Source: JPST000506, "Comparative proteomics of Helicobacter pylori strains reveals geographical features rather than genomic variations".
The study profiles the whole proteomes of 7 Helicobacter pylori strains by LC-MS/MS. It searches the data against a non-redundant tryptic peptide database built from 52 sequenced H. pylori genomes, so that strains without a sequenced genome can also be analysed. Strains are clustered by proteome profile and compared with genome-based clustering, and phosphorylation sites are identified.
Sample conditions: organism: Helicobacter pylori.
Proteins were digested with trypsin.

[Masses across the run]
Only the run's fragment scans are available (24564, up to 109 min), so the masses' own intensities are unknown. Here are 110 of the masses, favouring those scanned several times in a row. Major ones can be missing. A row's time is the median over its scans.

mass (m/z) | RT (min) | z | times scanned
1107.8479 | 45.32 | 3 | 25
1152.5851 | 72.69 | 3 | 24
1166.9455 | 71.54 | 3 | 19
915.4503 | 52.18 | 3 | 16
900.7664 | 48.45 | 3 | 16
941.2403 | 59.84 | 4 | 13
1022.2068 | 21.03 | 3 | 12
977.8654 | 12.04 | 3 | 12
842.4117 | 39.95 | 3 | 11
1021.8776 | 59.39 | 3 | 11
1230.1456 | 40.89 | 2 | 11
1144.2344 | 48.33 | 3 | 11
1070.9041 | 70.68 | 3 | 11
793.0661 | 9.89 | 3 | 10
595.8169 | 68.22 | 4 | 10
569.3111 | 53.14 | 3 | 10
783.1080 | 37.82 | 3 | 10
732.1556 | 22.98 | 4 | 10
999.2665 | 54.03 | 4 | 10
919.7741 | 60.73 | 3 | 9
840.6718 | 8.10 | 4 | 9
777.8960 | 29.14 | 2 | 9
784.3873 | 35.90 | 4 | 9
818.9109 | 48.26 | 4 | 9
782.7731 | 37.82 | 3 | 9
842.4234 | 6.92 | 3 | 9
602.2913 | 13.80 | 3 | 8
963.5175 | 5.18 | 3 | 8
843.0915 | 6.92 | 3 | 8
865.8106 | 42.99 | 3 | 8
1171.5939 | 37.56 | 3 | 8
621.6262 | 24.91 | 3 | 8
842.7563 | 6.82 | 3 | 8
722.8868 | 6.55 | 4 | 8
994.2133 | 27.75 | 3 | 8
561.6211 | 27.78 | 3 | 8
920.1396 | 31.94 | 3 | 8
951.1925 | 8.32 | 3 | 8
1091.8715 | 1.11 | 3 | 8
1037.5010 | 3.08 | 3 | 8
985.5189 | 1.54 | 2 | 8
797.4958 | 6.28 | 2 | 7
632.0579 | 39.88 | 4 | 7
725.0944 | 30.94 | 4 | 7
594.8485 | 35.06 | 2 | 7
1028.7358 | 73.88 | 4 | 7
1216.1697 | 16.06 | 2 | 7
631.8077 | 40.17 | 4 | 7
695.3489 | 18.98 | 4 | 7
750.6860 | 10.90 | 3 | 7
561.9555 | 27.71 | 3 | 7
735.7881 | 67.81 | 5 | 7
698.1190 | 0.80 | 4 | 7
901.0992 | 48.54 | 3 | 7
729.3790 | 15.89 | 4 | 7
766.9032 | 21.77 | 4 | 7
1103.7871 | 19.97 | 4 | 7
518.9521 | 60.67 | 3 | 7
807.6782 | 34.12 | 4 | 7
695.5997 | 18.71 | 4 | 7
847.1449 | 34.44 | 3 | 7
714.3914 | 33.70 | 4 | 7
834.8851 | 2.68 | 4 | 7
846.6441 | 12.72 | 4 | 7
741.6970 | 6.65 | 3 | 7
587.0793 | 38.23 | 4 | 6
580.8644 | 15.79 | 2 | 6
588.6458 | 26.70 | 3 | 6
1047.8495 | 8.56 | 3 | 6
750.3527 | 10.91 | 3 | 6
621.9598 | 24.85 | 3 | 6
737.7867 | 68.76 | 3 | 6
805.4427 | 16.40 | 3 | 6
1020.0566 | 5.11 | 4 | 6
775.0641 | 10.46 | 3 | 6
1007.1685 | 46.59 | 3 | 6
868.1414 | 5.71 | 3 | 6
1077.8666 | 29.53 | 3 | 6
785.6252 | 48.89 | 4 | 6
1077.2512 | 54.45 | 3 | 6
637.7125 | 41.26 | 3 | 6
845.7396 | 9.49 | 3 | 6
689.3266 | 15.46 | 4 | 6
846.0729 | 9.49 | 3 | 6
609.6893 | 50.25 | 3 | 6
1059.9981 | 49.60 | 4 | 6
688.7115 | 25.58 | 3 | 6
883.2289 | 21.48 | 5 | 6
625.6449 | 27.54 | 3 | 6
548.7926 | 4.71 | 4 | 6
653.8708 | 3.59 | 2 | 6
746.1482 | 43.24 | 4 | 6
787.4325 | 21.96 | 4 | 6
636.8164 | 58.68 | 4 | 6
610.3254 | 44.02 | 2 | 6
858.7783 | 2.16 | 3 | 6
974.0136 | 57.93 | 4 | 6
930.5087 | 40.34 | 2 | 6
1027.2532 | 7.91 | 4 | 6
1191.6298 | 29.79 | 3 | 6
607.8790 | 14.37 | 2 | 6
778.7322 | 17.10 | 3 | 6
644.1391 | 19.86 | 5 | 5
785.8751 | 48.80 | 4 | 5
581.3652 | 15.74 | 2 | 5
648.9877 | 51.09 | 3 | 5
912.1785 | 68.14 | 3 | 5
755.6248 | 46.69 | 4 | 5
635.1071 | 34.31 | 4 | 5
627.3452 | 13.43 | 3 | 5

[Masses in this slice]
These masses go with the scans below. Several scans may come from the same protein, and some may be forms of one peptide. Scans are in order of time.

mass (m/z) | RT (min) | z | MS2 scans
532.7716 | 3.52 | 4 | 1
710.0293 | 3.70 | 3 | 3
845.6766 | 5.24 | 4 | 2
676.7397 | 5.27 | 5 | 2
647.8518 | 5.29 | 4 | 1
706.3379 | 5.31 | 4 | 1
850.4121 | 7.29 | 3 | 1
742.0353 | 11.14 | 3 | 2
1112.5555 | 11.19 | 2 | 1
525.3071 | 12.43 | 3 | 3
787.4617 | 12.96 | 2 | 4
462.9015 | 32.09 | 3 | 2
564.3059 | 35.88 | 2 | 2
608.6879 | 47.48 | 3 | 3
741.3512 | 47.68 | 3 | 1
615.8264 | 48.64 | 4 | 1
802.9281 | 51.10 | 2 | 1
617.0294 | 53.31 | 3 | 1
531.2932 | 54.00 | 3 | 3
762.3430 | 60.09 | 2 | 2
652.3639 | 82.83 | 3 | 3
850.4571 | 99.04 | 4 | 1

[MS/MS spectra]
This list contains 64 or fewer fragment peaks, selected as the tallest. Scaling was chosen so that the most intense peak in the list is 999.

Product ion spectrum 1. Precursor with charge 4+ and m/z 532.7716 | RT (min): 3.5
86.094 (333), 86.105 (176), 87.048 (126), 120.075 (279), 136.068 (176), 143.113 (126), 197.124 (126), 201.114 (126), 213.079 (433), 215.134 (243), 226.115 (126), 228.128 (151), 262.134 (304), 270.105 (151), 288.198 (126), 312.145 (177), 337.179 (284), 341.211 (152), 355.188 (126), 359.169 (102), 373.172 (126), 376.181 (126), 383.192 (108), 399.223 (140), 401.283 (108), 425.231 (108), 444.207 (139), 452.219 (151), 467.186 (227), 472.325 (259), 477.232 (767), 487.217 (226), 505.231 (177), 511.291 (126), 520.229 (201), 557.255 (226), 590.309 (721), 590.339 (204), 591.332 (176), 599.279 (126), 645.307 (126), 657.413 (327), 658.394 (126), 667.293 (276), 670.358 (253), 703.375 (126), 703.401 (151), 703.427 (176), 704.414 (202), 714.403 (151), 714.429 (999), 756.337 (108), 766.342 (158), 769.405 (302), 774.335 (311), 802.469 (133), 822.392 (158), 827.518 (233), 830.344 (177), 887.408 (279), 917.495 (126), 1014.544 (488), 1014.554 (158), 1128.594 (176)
Best hit: ELFDPN[Deamidated]GILNPDVIITNDK 50%; ELFDPN[Deamidated]GLLNPDVIITNDK 45%
These differ only by I and L, which have the same mass.
Fragments explained for the leading candidate: {"376.181": "y3", "383.192": "internal PN[Deamidated]GI", "399.223": "internal N[Deamidated]GIL", "444.207": "internal ITND", "477.232": "y4", "487.217": "b4-H2O", "505.231": "b4", "703.401": "y6", "774.335": "b7", "802.469": "y7", "887.408": "b8", "917.495": "y8", "1014.544": "y9", "1128.594": "y10"}

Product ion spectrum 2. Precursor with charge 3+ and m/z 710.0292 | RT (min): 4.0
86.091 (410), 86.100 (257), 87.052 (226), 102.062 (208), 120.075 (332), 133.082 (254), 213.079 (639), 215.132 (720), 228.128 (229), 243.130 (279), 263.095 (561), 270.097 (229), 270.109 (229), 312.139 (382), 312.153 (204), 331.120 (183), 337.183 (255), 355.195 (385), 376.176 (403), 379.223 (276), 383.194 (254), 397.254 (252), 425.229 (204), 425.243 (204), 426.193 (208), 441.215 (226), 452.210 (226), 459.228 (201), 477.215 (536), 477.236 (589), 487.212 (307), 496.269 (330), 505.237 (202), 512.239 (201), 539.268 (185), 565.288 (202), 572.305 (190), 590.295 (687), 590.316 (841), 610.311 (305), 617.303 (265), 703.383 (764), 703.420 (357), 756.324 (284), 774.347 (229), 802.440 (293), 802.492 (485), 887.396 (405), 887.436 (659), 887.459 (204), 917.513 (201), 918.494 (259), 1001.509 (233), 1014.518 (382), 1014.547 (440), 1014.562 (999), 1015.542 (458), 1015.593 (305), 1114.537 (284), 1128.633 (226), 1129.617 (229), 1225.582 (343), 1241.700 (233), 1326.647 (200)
Best hit: ELFDPN[Deamidated]GILNPDVIITNDK 40%; ELFDPNGILN[Deamidated]PDVIITNDK 25%; ELFDPNGLLN[Deamidated]PDVIITNDK 25%
Fragments explained for the leading candidate: {"243.130": "b2", "376.176": "y3", "459.228": "y4-H2O", "477.236": "y4", "487.212": "b4-H2O", "505.237": "b4", "572.305": "y5-H2O", "590.316": "y5", "756.324": "b7-H2O", "1014.547": "y9", "1015.542": "y9 isotope", "1114.537": "b10", "1326.647": "b12"}

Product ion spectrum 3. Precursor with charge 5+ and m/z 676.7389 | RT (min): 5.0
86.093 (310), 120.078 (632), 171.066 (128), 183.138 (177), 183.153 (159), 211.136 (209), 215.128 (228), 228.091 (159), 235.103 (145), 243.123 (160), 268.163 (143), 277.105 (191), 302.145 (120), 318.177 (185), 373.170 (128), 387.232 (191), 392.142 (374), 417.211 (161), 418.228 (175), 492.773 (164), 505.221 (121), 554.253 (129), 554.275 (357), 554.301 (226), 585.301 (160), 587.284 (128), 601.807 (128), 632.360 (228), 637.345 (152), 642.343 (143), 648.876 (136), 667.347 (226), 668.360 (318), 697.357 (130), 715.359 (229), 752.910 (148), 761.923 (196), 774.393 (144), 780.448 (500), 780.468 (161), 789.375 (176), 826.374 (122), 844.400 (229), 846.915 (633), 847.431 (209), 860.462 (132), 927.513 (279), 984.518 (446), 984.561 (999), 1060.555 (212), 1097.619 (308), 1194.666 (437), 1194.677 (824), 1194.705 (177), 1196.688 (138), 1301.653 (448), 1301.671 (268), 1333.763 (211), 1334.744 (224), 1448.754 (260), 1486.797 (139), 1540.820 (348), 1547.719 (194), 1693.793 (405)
Best hit: KEDDKVEITSGVFEDFSTGTPIGFLIHNQR 99%
Peaks accounted for: {"120.078": "imm(F)", "268.163": "internal PIG", "373.170": "b3", "392.142": "internal FED", "492.773": "y8^2+", "554.275": "y4", "601.807": "b11^2+", "668.360": "y12-NH3^2+", "697.357": "b6-H2O", "715.359": "b6", "761.923": "y14-H2O^2+", "780.448": "y6", "789.375": "b14^2+", "844.400": "b7", "846.915": "b15^2+", "927.513": "y7", "984.518": "y8", "1097.619": "y9", "1194.677": "y10", "1301.653": "b12", "1334.744": "y12-H2O", "1448.754": "b13", "1540.820": "y14"}

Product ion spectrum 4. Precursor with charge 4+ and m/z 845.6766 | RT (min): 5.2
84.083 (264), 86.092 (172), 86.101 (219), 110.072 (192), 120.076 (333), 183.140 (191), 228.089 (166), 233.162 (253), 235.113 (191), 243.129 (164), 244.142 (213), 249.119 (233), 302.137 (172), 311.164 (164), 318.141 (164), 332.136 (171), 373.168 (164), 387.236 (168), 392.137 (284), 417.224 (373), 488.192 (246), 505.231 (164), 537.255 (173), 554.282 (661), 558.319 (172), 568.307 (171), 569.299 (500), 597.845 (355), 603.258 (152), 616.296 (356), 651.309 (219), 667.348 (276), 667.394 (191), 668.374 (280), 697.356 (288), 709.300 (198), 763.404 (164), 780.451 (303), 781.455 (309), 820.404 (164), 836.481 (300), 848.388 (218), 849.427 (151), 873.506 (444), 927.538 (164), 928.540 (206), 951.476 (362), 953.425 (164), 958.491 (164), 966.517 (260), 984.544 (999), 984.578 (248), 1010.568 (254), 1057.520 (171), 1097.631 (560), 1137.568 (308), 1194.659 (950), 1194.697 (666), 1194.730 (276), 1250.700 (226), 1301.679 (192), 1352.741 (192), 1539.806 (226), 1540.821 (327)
The same neutral mass as scan 3, in a different charge state and at about the same time. Shared peaks include scan 3's b3, b12, y4, y6, y9, y10 and y14.
Best hit: KEDDKVEITSGVFEDFSTGTPIGFLIHNQR 90%
Peaks accounted for: {"110.072": "imm(H)", "373.168": "b3", "417.224": "y3", "488.192": "b4", "537.255": "y4-NH3", "554.282": "y4", "597.845": "y10^2+", "616.296": "b5", "668.374": "y12-NH3^2+", "697.356": "b6-H2O", "780.451": "y6", "984.544": "y8", "1097.631": "y9", "1194.659": "y10", "1301.679": "b12", "1352.741": "y12", "1540.821": "y14"}

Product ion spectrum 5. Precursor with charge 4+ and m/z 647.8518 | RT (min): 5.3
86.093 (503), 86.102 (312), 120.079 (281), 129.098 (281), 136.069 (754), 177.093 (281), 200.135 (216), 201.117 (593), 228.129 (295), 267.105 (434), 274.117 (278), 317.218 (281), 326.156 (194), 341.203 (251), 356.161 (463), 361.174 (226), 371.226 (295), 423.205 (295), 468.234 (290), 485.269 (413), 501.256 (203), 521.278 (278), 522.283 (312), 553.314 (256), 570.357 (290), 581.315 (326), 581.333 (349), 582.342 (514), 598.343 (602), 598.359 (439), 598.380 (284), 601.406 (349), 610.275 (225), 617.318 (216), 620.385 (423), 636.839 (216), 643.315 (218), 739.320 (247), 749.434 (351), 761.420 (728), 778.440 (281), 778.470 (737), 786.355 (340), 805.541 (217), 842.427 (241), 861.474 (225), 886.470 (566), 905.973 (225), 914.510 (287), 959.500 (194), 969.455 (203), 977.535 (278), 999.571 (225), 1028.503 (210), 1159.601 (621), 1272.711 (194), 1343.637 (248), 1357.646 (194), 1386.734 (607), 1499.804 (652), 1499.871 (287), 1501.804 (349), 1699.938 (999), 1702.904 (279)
Best hit: KEINLYQSLLNLC[Carbamidomethyl]LHEGFVGIK 99%
Peaks accounted for: {"120.079": "imm(F)", "200.135": "y4-NH3^2+", "317.218": "y3", "371.226": "b3", "485.269": "b4", "581.333": "b5-NH3", "598.359": "b5", "620.385": "y6", "636.839": "y11^2+", "749.434": "y7", "761.420": "b6", "886.470": "y8", "905.973": "y16-NH3^2+", "914.510": "y16^2+", "959.500": "b8-NH3", "999.571": "y9", "1159.601": "y10", "1386.734": "y12", "1499.804": "y13", "1699.938": "y15", "1702.904": "b14"}

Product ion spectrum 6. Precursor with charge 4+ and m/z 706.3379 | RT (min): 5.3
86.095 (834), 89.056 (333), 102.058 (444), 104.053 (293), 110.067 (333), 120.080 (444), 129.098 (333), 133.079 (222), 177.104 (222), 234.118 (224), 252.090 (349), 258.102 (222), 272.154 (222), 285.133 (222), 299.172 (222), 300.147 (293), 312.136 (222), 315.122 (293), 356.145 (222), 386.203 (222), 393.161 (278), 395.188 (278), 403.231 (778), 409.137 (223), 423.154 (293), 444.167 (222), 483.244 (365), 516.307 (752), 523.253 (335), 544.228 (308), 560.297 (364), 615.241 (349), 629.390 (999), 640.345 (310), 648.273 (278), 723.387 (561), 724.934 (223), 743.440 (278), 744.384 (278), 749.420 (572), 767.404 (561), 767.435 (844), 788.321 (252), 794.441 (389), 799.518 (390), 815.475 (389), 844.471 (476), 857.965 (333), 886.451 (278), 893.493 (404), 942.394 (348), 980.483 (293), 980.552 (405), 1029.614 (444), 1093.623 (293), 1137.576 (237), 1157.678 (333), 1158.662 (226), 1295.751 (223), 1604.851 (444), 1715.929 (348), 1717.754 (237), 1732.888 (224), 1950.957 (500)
Best hit: EGLEN[Deamidated]AQESMQYFHQETGLLLNAAK 65%; EGLENAQESMQYFHQETGLLLNAAK via the M+1 peak 10%
The 1 Da shift has two readings: isotope or deamidation.
Fragments explained for the leading candidate: {"86.095": "imm(L/I)", "104.053": "imm(M)", "120.080": "imm(F)", "299.172": "internal LNA", "386.203": "y4-NH3", "403.231": "y4", "516.307": "y5", "544.228": "b5", "629.390": "y6", "799.518": "y8", "857.965": "y15-H2O^2+", "1029.614": "y10", "1604.851": "y14", "1732.888": "y15", "1950.957": "y17"}

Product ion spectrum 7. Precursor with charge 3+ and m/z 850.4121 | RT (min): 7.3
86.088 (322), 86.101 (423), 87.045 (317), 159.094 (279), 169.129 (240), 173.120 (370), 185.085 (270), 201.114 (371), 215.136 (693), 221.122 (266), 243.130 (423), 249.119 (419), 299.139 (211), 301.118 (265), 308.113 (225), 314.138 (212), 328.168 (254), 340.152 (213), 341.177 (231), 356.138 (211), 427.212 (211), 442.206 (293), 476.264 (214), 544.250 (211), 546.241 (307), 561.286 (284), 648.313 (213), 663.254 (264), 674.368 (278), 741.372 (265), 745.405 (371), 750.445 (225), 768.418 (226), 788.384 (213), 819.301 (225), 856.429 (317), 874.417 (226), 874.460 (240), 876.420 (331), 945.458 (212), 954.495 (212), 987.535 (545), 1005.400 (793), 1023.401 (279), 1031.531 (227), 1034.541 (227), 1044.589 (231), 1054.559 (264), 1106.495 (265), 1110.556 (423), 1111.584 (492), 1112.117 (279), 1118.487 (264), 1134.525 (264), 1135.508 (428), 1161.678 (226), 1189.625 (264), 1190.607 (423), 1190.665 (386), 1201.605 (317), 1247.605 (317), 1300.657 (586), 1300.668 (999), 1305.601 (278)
Best hit: unassigned

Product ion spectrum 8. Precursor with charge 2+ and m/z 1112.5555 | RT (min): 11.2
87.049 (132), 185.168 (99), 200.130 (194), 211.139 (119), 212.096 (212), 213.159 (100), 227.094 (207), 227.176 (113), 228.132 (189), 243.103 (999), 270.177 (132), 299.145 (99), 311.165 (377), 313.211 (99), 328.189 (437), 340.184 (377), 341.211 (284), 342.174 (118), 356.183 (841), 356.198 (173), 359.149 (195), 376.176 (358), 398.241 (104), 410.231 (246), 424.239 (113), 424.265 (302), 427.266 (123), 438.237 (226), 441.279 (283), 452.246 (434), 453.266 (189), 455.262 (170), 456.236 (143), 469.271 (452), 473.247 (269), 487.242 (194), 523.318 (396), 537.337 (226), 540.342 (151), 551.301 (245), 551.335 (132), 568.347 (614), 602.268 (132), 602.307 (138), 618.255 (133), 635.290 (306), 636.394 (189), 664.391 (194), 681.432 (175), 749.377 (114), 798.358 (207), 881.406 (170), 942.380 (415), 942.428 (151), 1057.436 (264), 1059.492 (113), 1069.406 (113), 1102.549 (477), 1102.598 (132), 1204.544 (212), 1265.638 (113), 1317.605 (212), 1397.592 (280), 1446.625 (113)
Best hit: GANLIVLPELFDSGYC[Carbamidomethyl]VNDK 90%
Peaks accounted for: {"356.198": "b4", "359.149": "y3-NH3", "376.176": "y3", "452.246": "b5-NH3", "469.271": "b5", "568.347": "b6", "618.255": "y5-NH3", "635.290": "y5", "664.391": "b7-NH3", "681.432": "b7", "798.358": "y6", "1057.436": "y9", "1446.625": "y12"}

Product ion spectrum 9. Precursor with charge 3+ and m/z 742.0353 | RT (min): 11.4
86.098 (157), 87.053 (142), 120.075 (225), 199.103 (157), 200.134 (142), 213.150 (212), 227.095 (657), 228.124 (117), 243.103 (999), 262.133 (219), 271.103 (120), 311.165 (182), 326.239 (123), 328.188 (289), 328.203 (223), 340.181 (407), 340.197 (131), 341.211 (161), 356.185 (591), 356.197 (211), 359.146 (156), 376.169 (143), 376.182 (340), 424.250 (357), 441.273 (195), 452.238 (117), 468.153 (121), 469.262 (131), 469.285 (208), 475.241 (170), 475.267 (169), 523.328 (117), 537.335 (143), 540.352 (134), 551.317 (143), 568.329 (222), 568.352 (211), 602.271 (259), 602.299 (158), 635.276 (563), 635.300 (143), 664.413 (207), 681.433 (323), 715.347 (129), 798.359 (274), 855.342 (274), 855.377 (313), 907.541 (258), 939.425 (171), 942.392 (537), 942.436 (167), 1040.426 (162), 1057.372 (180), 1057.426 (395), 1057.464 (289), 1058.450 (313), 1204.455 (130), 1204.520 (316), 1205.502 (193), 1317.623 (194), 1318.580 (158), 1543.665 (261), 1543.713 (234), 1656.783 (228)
Same neutral mass as scan 8, in a different charge state and at about the same time. The peaks in common include scan 8's b4, b6, b7, y3, y5, y6 and y9.
Best hit: GANLIVLPELFDSGYC[Carbamidomethyl]VNDK 99%
Peaks accounted for: {"86.098": "imm(L/I)", "328.203": "a4", "356.197": "b4", "376.182": "y3", "469.285": "b5", "540.352": "a6", "551.317": "b6-NH3", "568.352": "b6", "635.276": "y5", "664.413": "b7-NH3", "681.433": "b7", "798.359": "y6", "855.377": "y7", "907.541": "b9", "942.392": "y8", "1040.426": "y9-NH3", "1057.426": "y9", "1204.520": "y10", "1543.665": "y13", "1656.783": "y14"}

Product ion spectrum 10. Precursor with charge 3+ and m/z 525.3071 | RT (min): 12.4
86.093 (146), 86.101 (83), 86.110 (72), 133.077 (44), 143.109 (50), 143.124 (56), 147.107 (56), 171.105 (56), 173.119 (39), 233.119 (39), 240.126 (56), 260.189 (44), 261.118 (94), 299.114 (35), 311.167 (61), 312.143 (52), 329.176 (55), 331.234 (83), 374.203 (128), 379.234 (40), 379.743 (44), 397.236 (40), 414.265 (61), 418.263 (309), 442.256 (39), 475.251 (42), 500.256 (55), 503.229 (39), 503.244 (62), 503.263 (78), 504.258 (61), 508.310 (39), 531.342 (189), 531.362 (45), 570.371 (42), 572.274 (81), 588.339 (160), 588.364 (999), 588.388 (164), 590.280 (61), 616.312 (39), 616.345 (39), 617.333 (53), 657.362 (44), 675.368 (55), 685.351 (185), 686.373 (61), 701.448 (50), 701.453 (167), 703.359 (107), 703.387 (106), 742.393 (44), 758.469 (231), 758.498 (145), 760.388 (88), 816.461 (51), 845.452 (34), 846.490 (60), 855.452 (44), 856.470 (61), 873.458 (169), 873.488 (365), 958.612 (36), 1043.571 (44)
Best hit: LPYLESLGLGLSALK 99%
Peaks accounted for: {"86.093": "imm(L/I)", "331.234": "y3", "374.203": "b3", "379.743": "y8^2+", "418.263": "y4", "503.244": "internal PYLE", "531.342": "y5", "570.371": "y6-H2O", "588.339": "a5", "588.364": "y6", "590.280": "internal PYLES", "616.345": "b5", "675.368": "a6", "685.351": "b6-H2O", "701.453": "y7", "703.359": "b6", "758.469": "y8", "816.461": "b7", "855.452": "b8-H2O", "873.458": "b8", "958.612": "y10", "1043.571": "b10"}

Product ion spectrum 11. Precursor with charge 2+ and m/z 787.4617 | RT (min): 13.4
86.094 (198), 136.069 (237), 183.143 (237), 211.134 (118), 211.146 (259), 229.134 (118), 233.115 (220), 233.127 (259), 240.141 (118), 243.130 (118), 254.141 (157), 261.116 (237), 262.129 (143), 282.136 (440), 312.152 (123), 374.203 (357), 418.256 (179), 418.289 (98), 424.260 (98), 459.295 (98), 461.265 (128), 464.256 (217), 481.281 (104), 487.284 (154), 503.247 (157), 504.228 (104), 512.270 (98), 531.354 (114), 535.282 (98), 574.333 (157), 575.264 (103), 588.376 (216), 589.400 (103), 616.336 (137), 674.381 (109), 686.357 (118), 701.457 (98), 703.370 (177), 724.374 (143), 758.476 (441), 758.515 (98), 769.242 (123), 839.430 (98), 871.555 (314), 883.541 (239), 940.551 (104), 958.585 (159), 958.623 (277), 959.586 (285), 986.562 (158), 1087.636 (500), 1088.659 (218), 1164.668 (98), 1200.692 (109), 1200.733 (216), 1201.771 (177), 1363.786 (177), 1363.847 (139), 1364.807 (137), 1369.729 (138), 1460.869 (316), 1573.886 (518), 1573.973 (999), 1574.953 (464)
Same neutral mass as scan 10, in a different charge state. Shared peaks include scan 10's b3, b5, b6, y5, y6, y7 and y8.
Best hit: LPYLESLGLGLSALK 99%
Peaks accounted for: {"86.094": "imm(L/I)", "211.146": "b2", "374.203": "b3", "459.295": "a4", "487.284": "b4", "503.247": "internal PYLE", "531.354": "y5", "588.376": "y6", "616.336": "b5", "701.457": "y7", "703.370": "b6", "758.476": "y8", "871.555": "y9", "958.585": "y10", "986.562": "b9", "1087.636": "y11", "1200.733": "y12", "1363.786": "y13"}

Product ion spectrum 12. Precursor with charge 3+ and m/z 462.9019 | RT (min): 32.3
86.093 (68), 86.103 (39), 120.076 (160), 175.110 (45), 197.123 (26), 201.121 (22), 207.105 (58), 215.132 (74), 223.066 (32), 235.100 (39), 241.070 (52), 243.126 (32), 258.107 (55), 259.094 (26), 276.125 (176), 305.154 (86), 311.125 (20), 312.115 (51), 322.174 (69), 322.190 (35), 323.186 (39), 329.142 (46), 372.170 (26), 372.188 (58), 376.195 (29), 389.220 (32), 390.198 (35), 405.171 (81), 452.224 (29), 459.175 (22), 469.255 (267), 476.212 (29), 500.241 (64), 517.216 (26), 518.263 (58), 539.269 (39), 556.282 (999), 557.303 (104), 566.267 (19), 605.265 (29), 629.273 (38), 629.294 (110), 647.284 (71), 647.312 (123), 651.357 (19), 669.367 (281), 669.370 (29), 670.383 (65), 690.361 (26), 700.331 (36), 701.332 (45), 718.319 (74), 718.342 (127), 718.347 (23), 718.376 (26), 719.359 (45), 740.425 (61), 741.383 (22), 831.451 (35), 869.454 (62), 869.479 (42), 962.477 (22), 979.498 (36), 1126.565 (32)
Best hit: EIFQEALSFFR 99%
Peaks accounted for: {"258.107": "internal QE", "322.190": "y2", "372.188": "b3-H2O", "389.220": "internal IFQ", "390.198": "b3", "452.224": "y3-NH3", "469.255": "y3", "476.212": "internal FQEA", "500.241": "b4-H2O", "518.263": "b4", "539.269": "y4-NH3", "556.282": "y4", "629.294": "b5-H2O", "647.312": "b5", "651.357": "y5-H2O", "669.370": "y5", "700.331": "b6-H2O", "718.342": "b6", "869.454": "y7", "979.498": "y8-H2O", "1126.565": "y9-H2O"}

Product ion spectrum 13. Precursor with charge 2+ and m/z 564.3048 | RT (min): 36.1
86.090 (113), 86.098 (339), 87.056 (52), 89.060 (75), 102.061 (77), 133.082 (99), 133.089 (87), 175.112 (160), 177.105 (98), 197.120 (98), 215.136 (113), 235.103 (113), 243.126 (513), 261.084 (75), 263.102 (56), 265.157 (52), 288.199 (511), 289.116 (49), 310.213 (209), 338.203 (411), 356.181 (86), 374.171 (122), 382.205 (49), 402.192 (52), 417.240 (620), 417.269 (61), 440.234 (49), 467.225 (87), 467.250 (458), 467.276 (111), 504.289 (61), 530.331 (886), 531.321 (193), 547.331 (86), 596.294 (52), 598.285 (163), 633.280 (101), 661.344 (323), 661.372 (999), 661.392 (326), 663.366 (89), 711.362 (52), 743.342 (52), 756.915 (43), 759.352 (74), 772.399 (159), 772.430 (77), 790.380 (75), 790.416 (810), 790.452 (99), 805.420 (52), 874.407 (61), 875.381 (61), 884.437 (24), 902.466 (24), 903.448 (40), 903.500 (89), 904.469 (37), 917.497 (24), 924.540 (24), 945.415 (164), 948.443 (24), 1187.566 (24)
Best hit: [Gln->pyro-Glu]-QLLEMIEIR 99%
Peaks accounted for: {"86.098": "imm(L/I)", "288.199": "y2", "310.213": "a3", "338.203": "b3", "374.171": "internal LEM", "417.240": "y3", "467.250": "b4", "530.331": "y4", "598.285": "b5", "661.372": "y5", "711.362": "b6", "772.399": "y6-H2O", "790.416": "y6", "903.500": "y7"}

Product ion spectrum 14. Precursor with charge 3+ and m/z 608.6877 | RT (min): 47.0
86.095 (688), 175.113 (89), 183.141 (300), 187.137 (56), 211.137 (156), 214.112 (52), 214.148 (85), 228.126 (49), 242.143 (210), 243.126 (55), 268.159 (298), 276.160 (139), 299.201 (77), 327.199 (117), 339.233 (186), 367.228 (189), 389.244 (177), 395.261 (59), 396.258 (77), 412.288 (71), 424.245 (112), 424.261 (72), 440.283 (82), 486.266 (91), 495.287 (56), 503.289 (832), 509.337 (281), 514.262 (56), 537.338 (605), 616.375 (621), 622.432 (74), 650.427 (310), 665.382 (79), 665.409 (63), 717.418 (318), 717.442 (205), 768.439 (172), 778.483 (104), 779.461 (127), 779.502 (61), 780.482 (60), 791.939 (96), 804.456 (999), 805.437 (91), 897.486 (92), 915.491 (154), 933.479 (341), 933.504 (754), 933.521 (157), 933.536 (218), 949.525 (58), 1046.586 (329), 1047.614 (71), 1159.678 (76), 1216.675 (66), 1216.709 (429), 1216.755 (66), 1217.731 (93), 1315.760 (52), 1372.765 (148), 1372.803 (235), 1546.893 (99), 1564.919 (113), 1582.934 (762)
Best hit: GAIPIGVGLIESTINLTR 75%
Peaks accounted for: {"86.095": "imm(L/I)", "389.244": "y3", "486.266": "y4-NH3", "503.289": "y4", "537.338": "internal PIGVGL", "616.375": "y5", "665.409": "b8", "717.418": "y6", "778.483": "b9", "804.456": "y7", "915.491": "y8-H2O", "933.504": "y8", "1046.586": "y9", "1159.678": "y10", "1216.675": "y11", "1315.760": "y12", "1372.765": "y13", "1564.919": "y15-H2O", "1582.934": "y15"}

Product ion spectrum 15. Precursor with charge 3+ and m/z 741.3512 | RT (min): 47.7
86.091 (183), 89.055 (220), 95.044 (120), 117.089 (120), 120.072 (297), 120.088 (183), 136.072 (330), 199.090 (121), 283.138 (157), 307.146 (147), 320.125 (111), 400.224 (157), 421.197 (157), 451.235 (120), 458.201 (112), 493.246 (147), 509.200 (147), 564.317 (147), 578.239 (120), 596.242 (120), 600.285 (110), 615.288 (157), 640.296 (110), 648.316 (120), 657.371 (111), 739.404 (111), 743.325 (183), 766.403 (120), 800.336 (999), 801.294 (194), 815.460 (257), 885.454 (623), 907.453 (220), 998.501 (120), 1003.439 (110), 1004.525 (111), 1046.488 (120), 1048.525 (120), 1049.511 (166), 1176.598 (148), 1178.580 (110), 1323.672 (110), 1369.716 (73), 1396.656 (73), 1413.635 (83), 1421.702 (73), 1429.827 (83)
Best hit: KGYFELFYQFVGFSDSC[Carbamidomethyl]K 90%
Peaks accounted for: {"307.146": "y2", "451.235": "internal FVGF", "509.200": "y4", "578.239": "y5-H2O", "596.242": "y5", "800.336": "y7", "885.454": "b7", "1046.488": "y9", "1048.525": "b8", "1176.598": "b9", "1323.672": "b10"}

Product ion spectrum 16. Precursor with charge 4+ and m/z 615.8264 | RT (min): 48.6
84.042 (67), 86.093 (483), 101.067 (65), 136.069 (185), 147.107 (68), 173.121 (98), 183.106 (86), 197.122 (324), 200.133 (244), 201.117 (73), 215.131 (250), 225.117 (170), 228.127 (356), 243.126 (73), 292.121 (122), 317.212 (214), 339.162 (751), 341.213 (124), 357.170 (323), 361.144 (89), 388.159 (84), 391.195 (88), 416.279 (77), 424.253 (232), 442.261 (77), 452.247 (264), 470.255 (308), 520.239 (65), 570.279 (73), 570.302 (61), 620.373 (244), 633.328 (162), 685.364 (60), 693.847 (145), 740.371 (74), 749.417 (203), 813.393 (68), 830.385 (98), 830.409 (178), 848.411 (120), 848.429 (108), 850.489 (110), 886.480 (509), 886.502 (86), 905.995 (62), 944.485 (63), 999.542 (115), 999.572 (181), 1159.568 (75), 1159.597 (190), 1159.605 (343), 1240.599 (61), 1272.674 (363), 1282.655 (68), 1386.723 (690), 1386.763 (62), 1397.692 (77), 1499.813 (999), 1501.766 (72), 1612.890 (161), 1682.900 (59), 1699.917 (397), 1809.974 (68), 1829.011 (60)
Compared with scan 5, this peptide measures about 128.10 Da lighter. Recurring here: scan 5's y6, y7, y8, y9, y10, y12, y13 and y15. Moved by the same mass: scan 5's b4 to 357.170 (b3 here), b5 to 470.255 (b4 here), b6 to 633.328 (b5 here).
Best hit: EINLYQSLLNLC[Carbamidomethyl]LHEGFVGIK 99%
Peaks accounted for: {"200.133": "y4-NH3^2+", "339.162": "b3-H2O", "357.170": "b3", "391.195": "internal NLY", "416.279": "y4", "452.247": "b4-H2O", "470.255": "b4", "620.373": "y6", "633.328": "b5", "749.417": "y7", "830.409": "b7-H2O", "848.411": "b7", "886.480": "y8", "905.995": "y16-NH3^2+", "944.485": "b8-NH3", "999.572": "y9", "1159.597": "y10", "1272.674": "y11", "1386.723": "y12", "1499.813": "y13", "1612.890": "y14", "1682.900": "y15-NH3", "1699.917": "y15", "1809.974": "y16-H2O"}

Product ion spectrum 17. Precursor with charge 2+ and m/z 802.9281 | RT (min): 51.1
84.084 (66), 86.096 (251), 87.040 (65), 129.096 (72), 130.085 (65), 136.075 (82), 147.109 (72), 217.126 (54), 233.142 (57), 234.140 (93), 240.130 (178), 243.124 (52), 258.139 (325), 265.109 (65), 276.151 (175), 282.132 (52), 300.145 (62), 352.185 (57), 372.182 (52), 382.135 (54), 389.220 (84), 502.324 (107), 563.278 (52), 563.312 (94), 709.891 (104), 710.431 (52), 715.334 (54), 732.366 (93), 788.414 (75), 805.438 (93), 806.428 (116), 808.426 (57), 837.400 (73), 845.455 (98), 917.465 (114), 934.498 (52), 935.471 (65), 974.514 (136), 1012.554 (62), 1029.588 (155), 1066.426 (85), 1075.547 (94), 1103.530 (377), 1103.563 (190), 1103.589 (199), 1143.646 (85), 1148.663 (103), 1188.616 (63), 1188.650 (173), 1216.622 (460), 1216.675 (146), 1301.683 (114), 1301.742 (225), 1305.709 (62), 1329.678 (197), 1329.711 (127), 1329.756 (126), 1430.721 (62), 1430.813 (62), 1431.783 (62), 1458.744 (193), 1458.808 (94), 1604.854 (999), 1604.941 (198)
Best hit: ADIFERLEELIEK 99%
Peaks accounted for: {"86.096": "imm(L/I)", "130.085": "y1-NH3", "276.151": "y2", "502.324": "y4", "709.891": "y11^2+", "715.334": "b6-NH3", "732.366": "b6", "845.455": "b7", "1012.554": "y8-NH3", "1029.588": "y8", "1103.530": "b9", "1188.616": "a10", "1216.622": "b10", "1305.709": "y10", "1329.711": "b11", "1458.744": "b12", "1604.854": "p"}

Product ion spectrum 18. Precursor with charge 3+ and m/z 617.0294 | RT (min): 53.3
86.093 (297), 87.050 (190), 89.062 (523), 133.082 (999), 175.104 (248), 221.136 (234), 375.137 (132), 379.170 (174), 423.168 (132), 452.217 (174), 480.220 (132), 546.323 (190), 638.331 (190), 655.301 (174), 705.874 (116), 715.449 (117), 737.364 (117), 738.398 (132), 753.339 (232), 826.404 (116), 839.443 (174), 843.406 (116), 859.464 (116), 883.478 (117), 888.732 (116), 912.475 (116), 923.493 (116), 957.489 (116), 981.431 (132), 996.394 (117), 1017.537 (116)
Best hit: no peptide assigned

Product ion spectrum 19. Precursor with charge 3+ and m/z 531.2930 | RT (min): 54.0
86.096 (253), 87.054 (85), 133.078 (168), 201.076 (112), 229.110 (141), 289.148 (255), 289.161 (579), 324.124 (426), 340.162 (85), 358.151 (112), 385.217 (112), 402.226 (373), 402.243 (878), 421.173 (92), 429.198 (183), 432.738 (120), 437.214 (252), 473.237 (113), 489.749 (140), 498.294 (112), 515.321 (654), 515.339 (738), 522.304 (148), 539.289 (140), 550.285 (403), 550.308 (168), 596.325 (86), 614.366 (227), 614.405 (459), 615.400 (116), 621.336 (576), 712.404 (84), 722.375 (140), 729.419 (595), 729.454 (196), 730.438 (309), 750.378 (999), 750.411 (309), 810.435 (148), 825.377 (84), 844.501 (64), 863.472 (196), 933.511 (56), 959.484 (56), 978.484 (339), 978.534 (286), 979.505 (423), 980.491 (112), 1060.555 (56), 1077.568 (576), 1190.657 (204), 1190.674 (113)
Best hit: no reliable match

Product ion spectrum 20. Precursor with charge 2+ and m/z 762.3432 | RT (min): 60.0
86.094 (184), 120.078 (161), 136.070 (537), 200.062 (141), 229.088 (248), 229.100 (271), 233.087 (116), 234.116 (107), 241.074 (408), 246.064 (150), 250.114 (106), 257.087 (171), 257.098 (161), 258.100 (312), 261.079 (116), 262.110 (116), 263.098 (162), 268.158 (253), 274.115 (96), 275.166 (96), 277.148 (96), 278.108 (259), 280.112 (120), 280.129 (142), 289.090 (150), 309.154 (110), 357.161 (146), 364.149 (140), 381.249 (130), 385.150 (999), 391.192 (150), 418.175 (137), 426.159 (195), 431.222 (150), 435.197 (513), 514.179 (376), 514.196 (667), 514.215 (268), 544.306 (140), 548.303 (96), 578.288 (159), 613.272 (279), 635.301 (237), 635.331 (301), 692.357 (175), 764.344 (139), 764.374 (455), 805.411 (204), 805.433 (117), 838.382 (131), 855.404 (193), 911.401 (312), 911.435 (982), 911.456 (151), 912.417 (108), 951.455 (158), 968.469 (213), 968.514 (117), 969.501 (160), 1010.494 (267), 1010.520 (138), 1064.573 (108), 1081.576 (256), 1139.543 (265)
Best hit: C[Carbamidomethyl]IQ[Ammonia-loss]EVFESLC[Carbamidomethyl]QK 45%
Peaks accounted for: {"86.094": "imm(L/I)", "120.078": "imm(F)", "275.166": "y2", "357.161": "a3", "364.149": "internal FES", "385.150": "b3", "418.175": "y3-NH3", "435.197": "y3", "514.196": "b4", "613.272": "b5", "764.374": "y6", "911.435": "y7", "1010.494": "y8", "1139.543": "y9"}

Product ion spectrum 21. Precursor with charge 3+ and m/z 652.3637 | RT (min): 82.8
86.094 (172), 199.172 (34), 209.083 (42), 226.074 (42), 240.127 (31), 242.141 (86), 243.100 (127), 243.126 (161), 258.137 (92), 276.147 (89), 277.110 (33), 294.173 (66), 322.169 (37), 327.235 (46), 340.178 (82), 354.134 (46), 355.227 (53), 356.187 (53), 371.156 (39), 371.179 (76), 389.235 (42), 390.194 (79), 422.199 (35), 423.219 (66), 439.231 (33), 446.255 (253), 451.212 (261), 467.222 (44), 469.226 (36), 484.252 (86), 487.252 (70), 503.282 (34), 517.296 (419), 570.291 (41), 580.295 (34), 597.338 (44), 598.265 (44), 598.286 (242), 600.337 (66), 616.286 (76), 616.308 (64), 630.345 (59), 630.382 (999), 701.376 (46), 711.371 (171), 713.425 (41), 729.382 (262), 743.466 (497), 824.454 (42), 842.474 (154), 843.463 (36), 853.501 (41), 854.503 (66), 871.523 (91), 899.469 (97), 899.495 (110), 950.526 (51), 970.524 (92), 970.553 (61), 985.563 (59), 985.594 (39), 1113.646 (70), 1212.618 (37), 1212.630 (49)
Best hit: EPLEFIIGANQIIAGLEK 99%
Peaks accounted for: {"86.094": "imm(L/I)", "389.235": "y3", "446.255": "y4", "451.212": "b4-H2O", "469.226": "b4", "487.252": "internal PLEF", "517.296": "y5", "598.286": "b5-H2O", "600.337": "internal PLEFI", "616.308": "b5", "630.382": "y6", "711.371": "b6-H2O", "713.425": "internal PLEFII", "729.382": "b6", "743.466": "y7", "824.454": "b7-H2O", "842.474": "b7", "853.501": "y8-H2O", "854.503": "y8-NH3", "871.523": "y8", "899.495": "b8", "970.524": "b9", "985.563": "y9", "1113.646": "y11", "1212.630": "b11"}

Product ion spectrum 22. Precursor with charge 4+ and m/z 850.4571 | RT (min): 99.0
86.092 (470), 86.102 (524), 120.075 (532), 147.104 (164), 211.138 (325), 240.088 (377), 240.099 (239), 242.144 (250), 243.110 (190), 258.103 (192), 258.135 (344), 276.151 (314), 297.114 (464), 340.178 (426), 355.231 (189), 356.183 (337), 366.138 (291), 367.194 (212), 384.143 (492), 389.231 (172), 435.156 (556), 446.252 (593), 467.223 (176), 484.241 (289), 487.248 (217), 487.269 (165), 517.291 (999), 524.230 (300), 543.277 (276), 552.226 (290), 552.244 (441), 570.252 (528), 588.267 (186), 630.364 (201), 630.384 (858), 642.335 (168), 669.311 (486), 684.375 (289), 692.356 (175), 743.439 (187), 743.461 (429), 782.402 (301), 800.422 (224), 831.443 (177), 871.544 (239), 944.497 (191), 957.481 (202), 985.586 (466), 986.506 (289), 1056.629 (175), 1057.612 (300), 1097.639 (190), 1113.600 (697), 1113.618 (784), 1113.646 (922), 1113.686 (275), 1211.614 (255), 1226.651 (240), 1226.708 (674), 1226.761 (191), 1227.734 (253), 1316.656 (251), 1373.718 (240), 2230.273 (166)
Relative to scan 21, this peptide measures about 1443.73 Da heavier. Shared peaks include that scan's y5, y6 and y7.
Best hit: EQGSSVVLDSNISKEPLEFIIGANQIIAGLEK 90%
Peaks accounted for: {"240.099": "b2-H2O", "243.110": "internal GAN", "276.151": "y2", "297.114": "b3-H2O", "517.291": "y5", "570.252": "b6-H2O", "588.267": "b6", "630.384": "y6", "669.311": "b7-H2O", "743.461": "y7", "782.402": "b8-H2O", "800.422": "b8", "985.586": "y9", "1113.618": "y11", "1211.614": "b12-H2O", "1226.708": "y12", "1316.656": "b13"}

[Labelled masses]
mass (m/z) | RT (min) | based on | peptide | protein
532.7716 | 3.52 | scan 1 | ELFDPN[Deamidated]GILNPDVIITNDK (I or L uncertain) | D-lactate dehydrogenase (cytochrome) (A0A4Y4XJH9)
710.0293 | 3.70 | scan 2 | ELFDPN[Deamidated]GILNPDVIITNDK (site uncertain) | D-lactate dehydrogenase (cytochrome) (A0A4Y4XJH9)
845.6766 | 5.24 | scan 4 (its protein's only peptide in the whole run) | KEDDKVEITSGVFEDFSTGTPIGFLIHNQR | aroC (rests on one peptide)
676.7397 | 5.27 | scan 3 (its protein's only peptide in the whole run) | KEDDKVEITSGVFEDFSTGTPIGFLIHNQR | aroC (rests on one peptide)
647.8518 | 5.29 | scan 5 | KEINLYQSLLNLC[Carbamidomethyl]LHEGFVGIK | Hemolysin (A0A1Q2RUL0)
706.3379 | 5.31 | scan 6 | EGLEN[Deamidated]AQESMQYFHQETGLLLNAAK (uncertain) | Hemolysin (A0A1Q2RUL0), if the peptide is right
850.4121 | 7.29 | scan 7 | unassigned | -
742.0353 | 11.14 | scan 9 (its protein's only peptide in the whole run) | GANLIVLPELFDSGYC[Carbamidomethyl]VNDK | N-carbomoyl-D-amino acid amidohydrolase (A0A1Q9JBG5) (rests on one peptide)
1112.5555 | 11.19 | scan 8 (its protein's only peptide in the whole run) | GANLIVLPELFDSGYC[Carbamidomethyl]VNDK | N-carbomoyl-D-amino acid amidohydrolase (A0A1Q9JBG5) (rests on one peptide)
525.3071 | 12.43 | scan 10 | LPYLESLGLGLSALK | deoB
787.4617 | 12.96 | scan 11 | LPYLESLGLGLSALK | deoB
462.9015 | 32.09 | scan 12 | EIFQEALSFFR | a variant or close relative of Periplasmic protein (A0A7G1HNW4)
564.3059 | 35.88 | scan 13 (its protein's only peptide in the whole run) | [Gln->pyro-Glu]-QLLEMIEIR | NADH-quinone oxidoreductase subunit M (A0AB37UZ52) (rests on one peptide)
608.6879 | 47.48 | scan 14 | GAIPIGVGLIESTINLTR (uncertain) | -
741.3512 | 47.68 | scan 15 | KGYFELFYQFVGFSDSC[Carbamidomethyl]K | a variant or close relative of NADH-quinone oxidoreductase (A0A3N5CQW8)
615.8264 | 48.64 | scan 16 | EINLYQSLLNLC[Carbamidomethyl]LHEGFVGIK | Hemolysin (A0A1Q2RUL0)
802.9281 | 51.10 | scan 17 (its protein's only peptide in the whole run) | ADIFERLEELIEK | nuoE (rests on one peptide)
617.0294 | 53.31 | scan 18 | unassigned | -
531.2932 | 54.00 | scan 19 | unassigned | -
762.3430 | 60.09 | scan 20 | C[Carbamidomethyl]IQ[Ammonia-loss]EVFESLC[Carbamidomethyl]QK (only a guess) | D-lactate dehydrogenase (cytochrome) (A0A4Y4XJH9), if the peptide is right
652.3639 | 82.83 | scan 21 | EPLEFIIGANQIIAGLEK | Peptidyl-prolyl cis-trans isomerase (A0ABD7CCZ6)
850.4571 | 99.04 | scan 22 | EQGSSVVLDSNISKEPLEFIIGANQIIAGLEK | Peptidyl-prolyl cis-trans isomerase (A0ABD7CCZ6)

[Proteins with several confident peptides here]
- Scans 5 and 16: 2 peptides of Hemolysin (F7218_05725, A0A1Q2RUL0). These scans cover residues 23-44 of its 433 residues. Scan 6 may belong here too.
- Scans 21 and 22: 2 peptides of Peptidyl-prolyl cis-trans isomerase (HGK51_05345, A0ABD7CCZ6). These scans cover residues 21-52 of its 185 residues.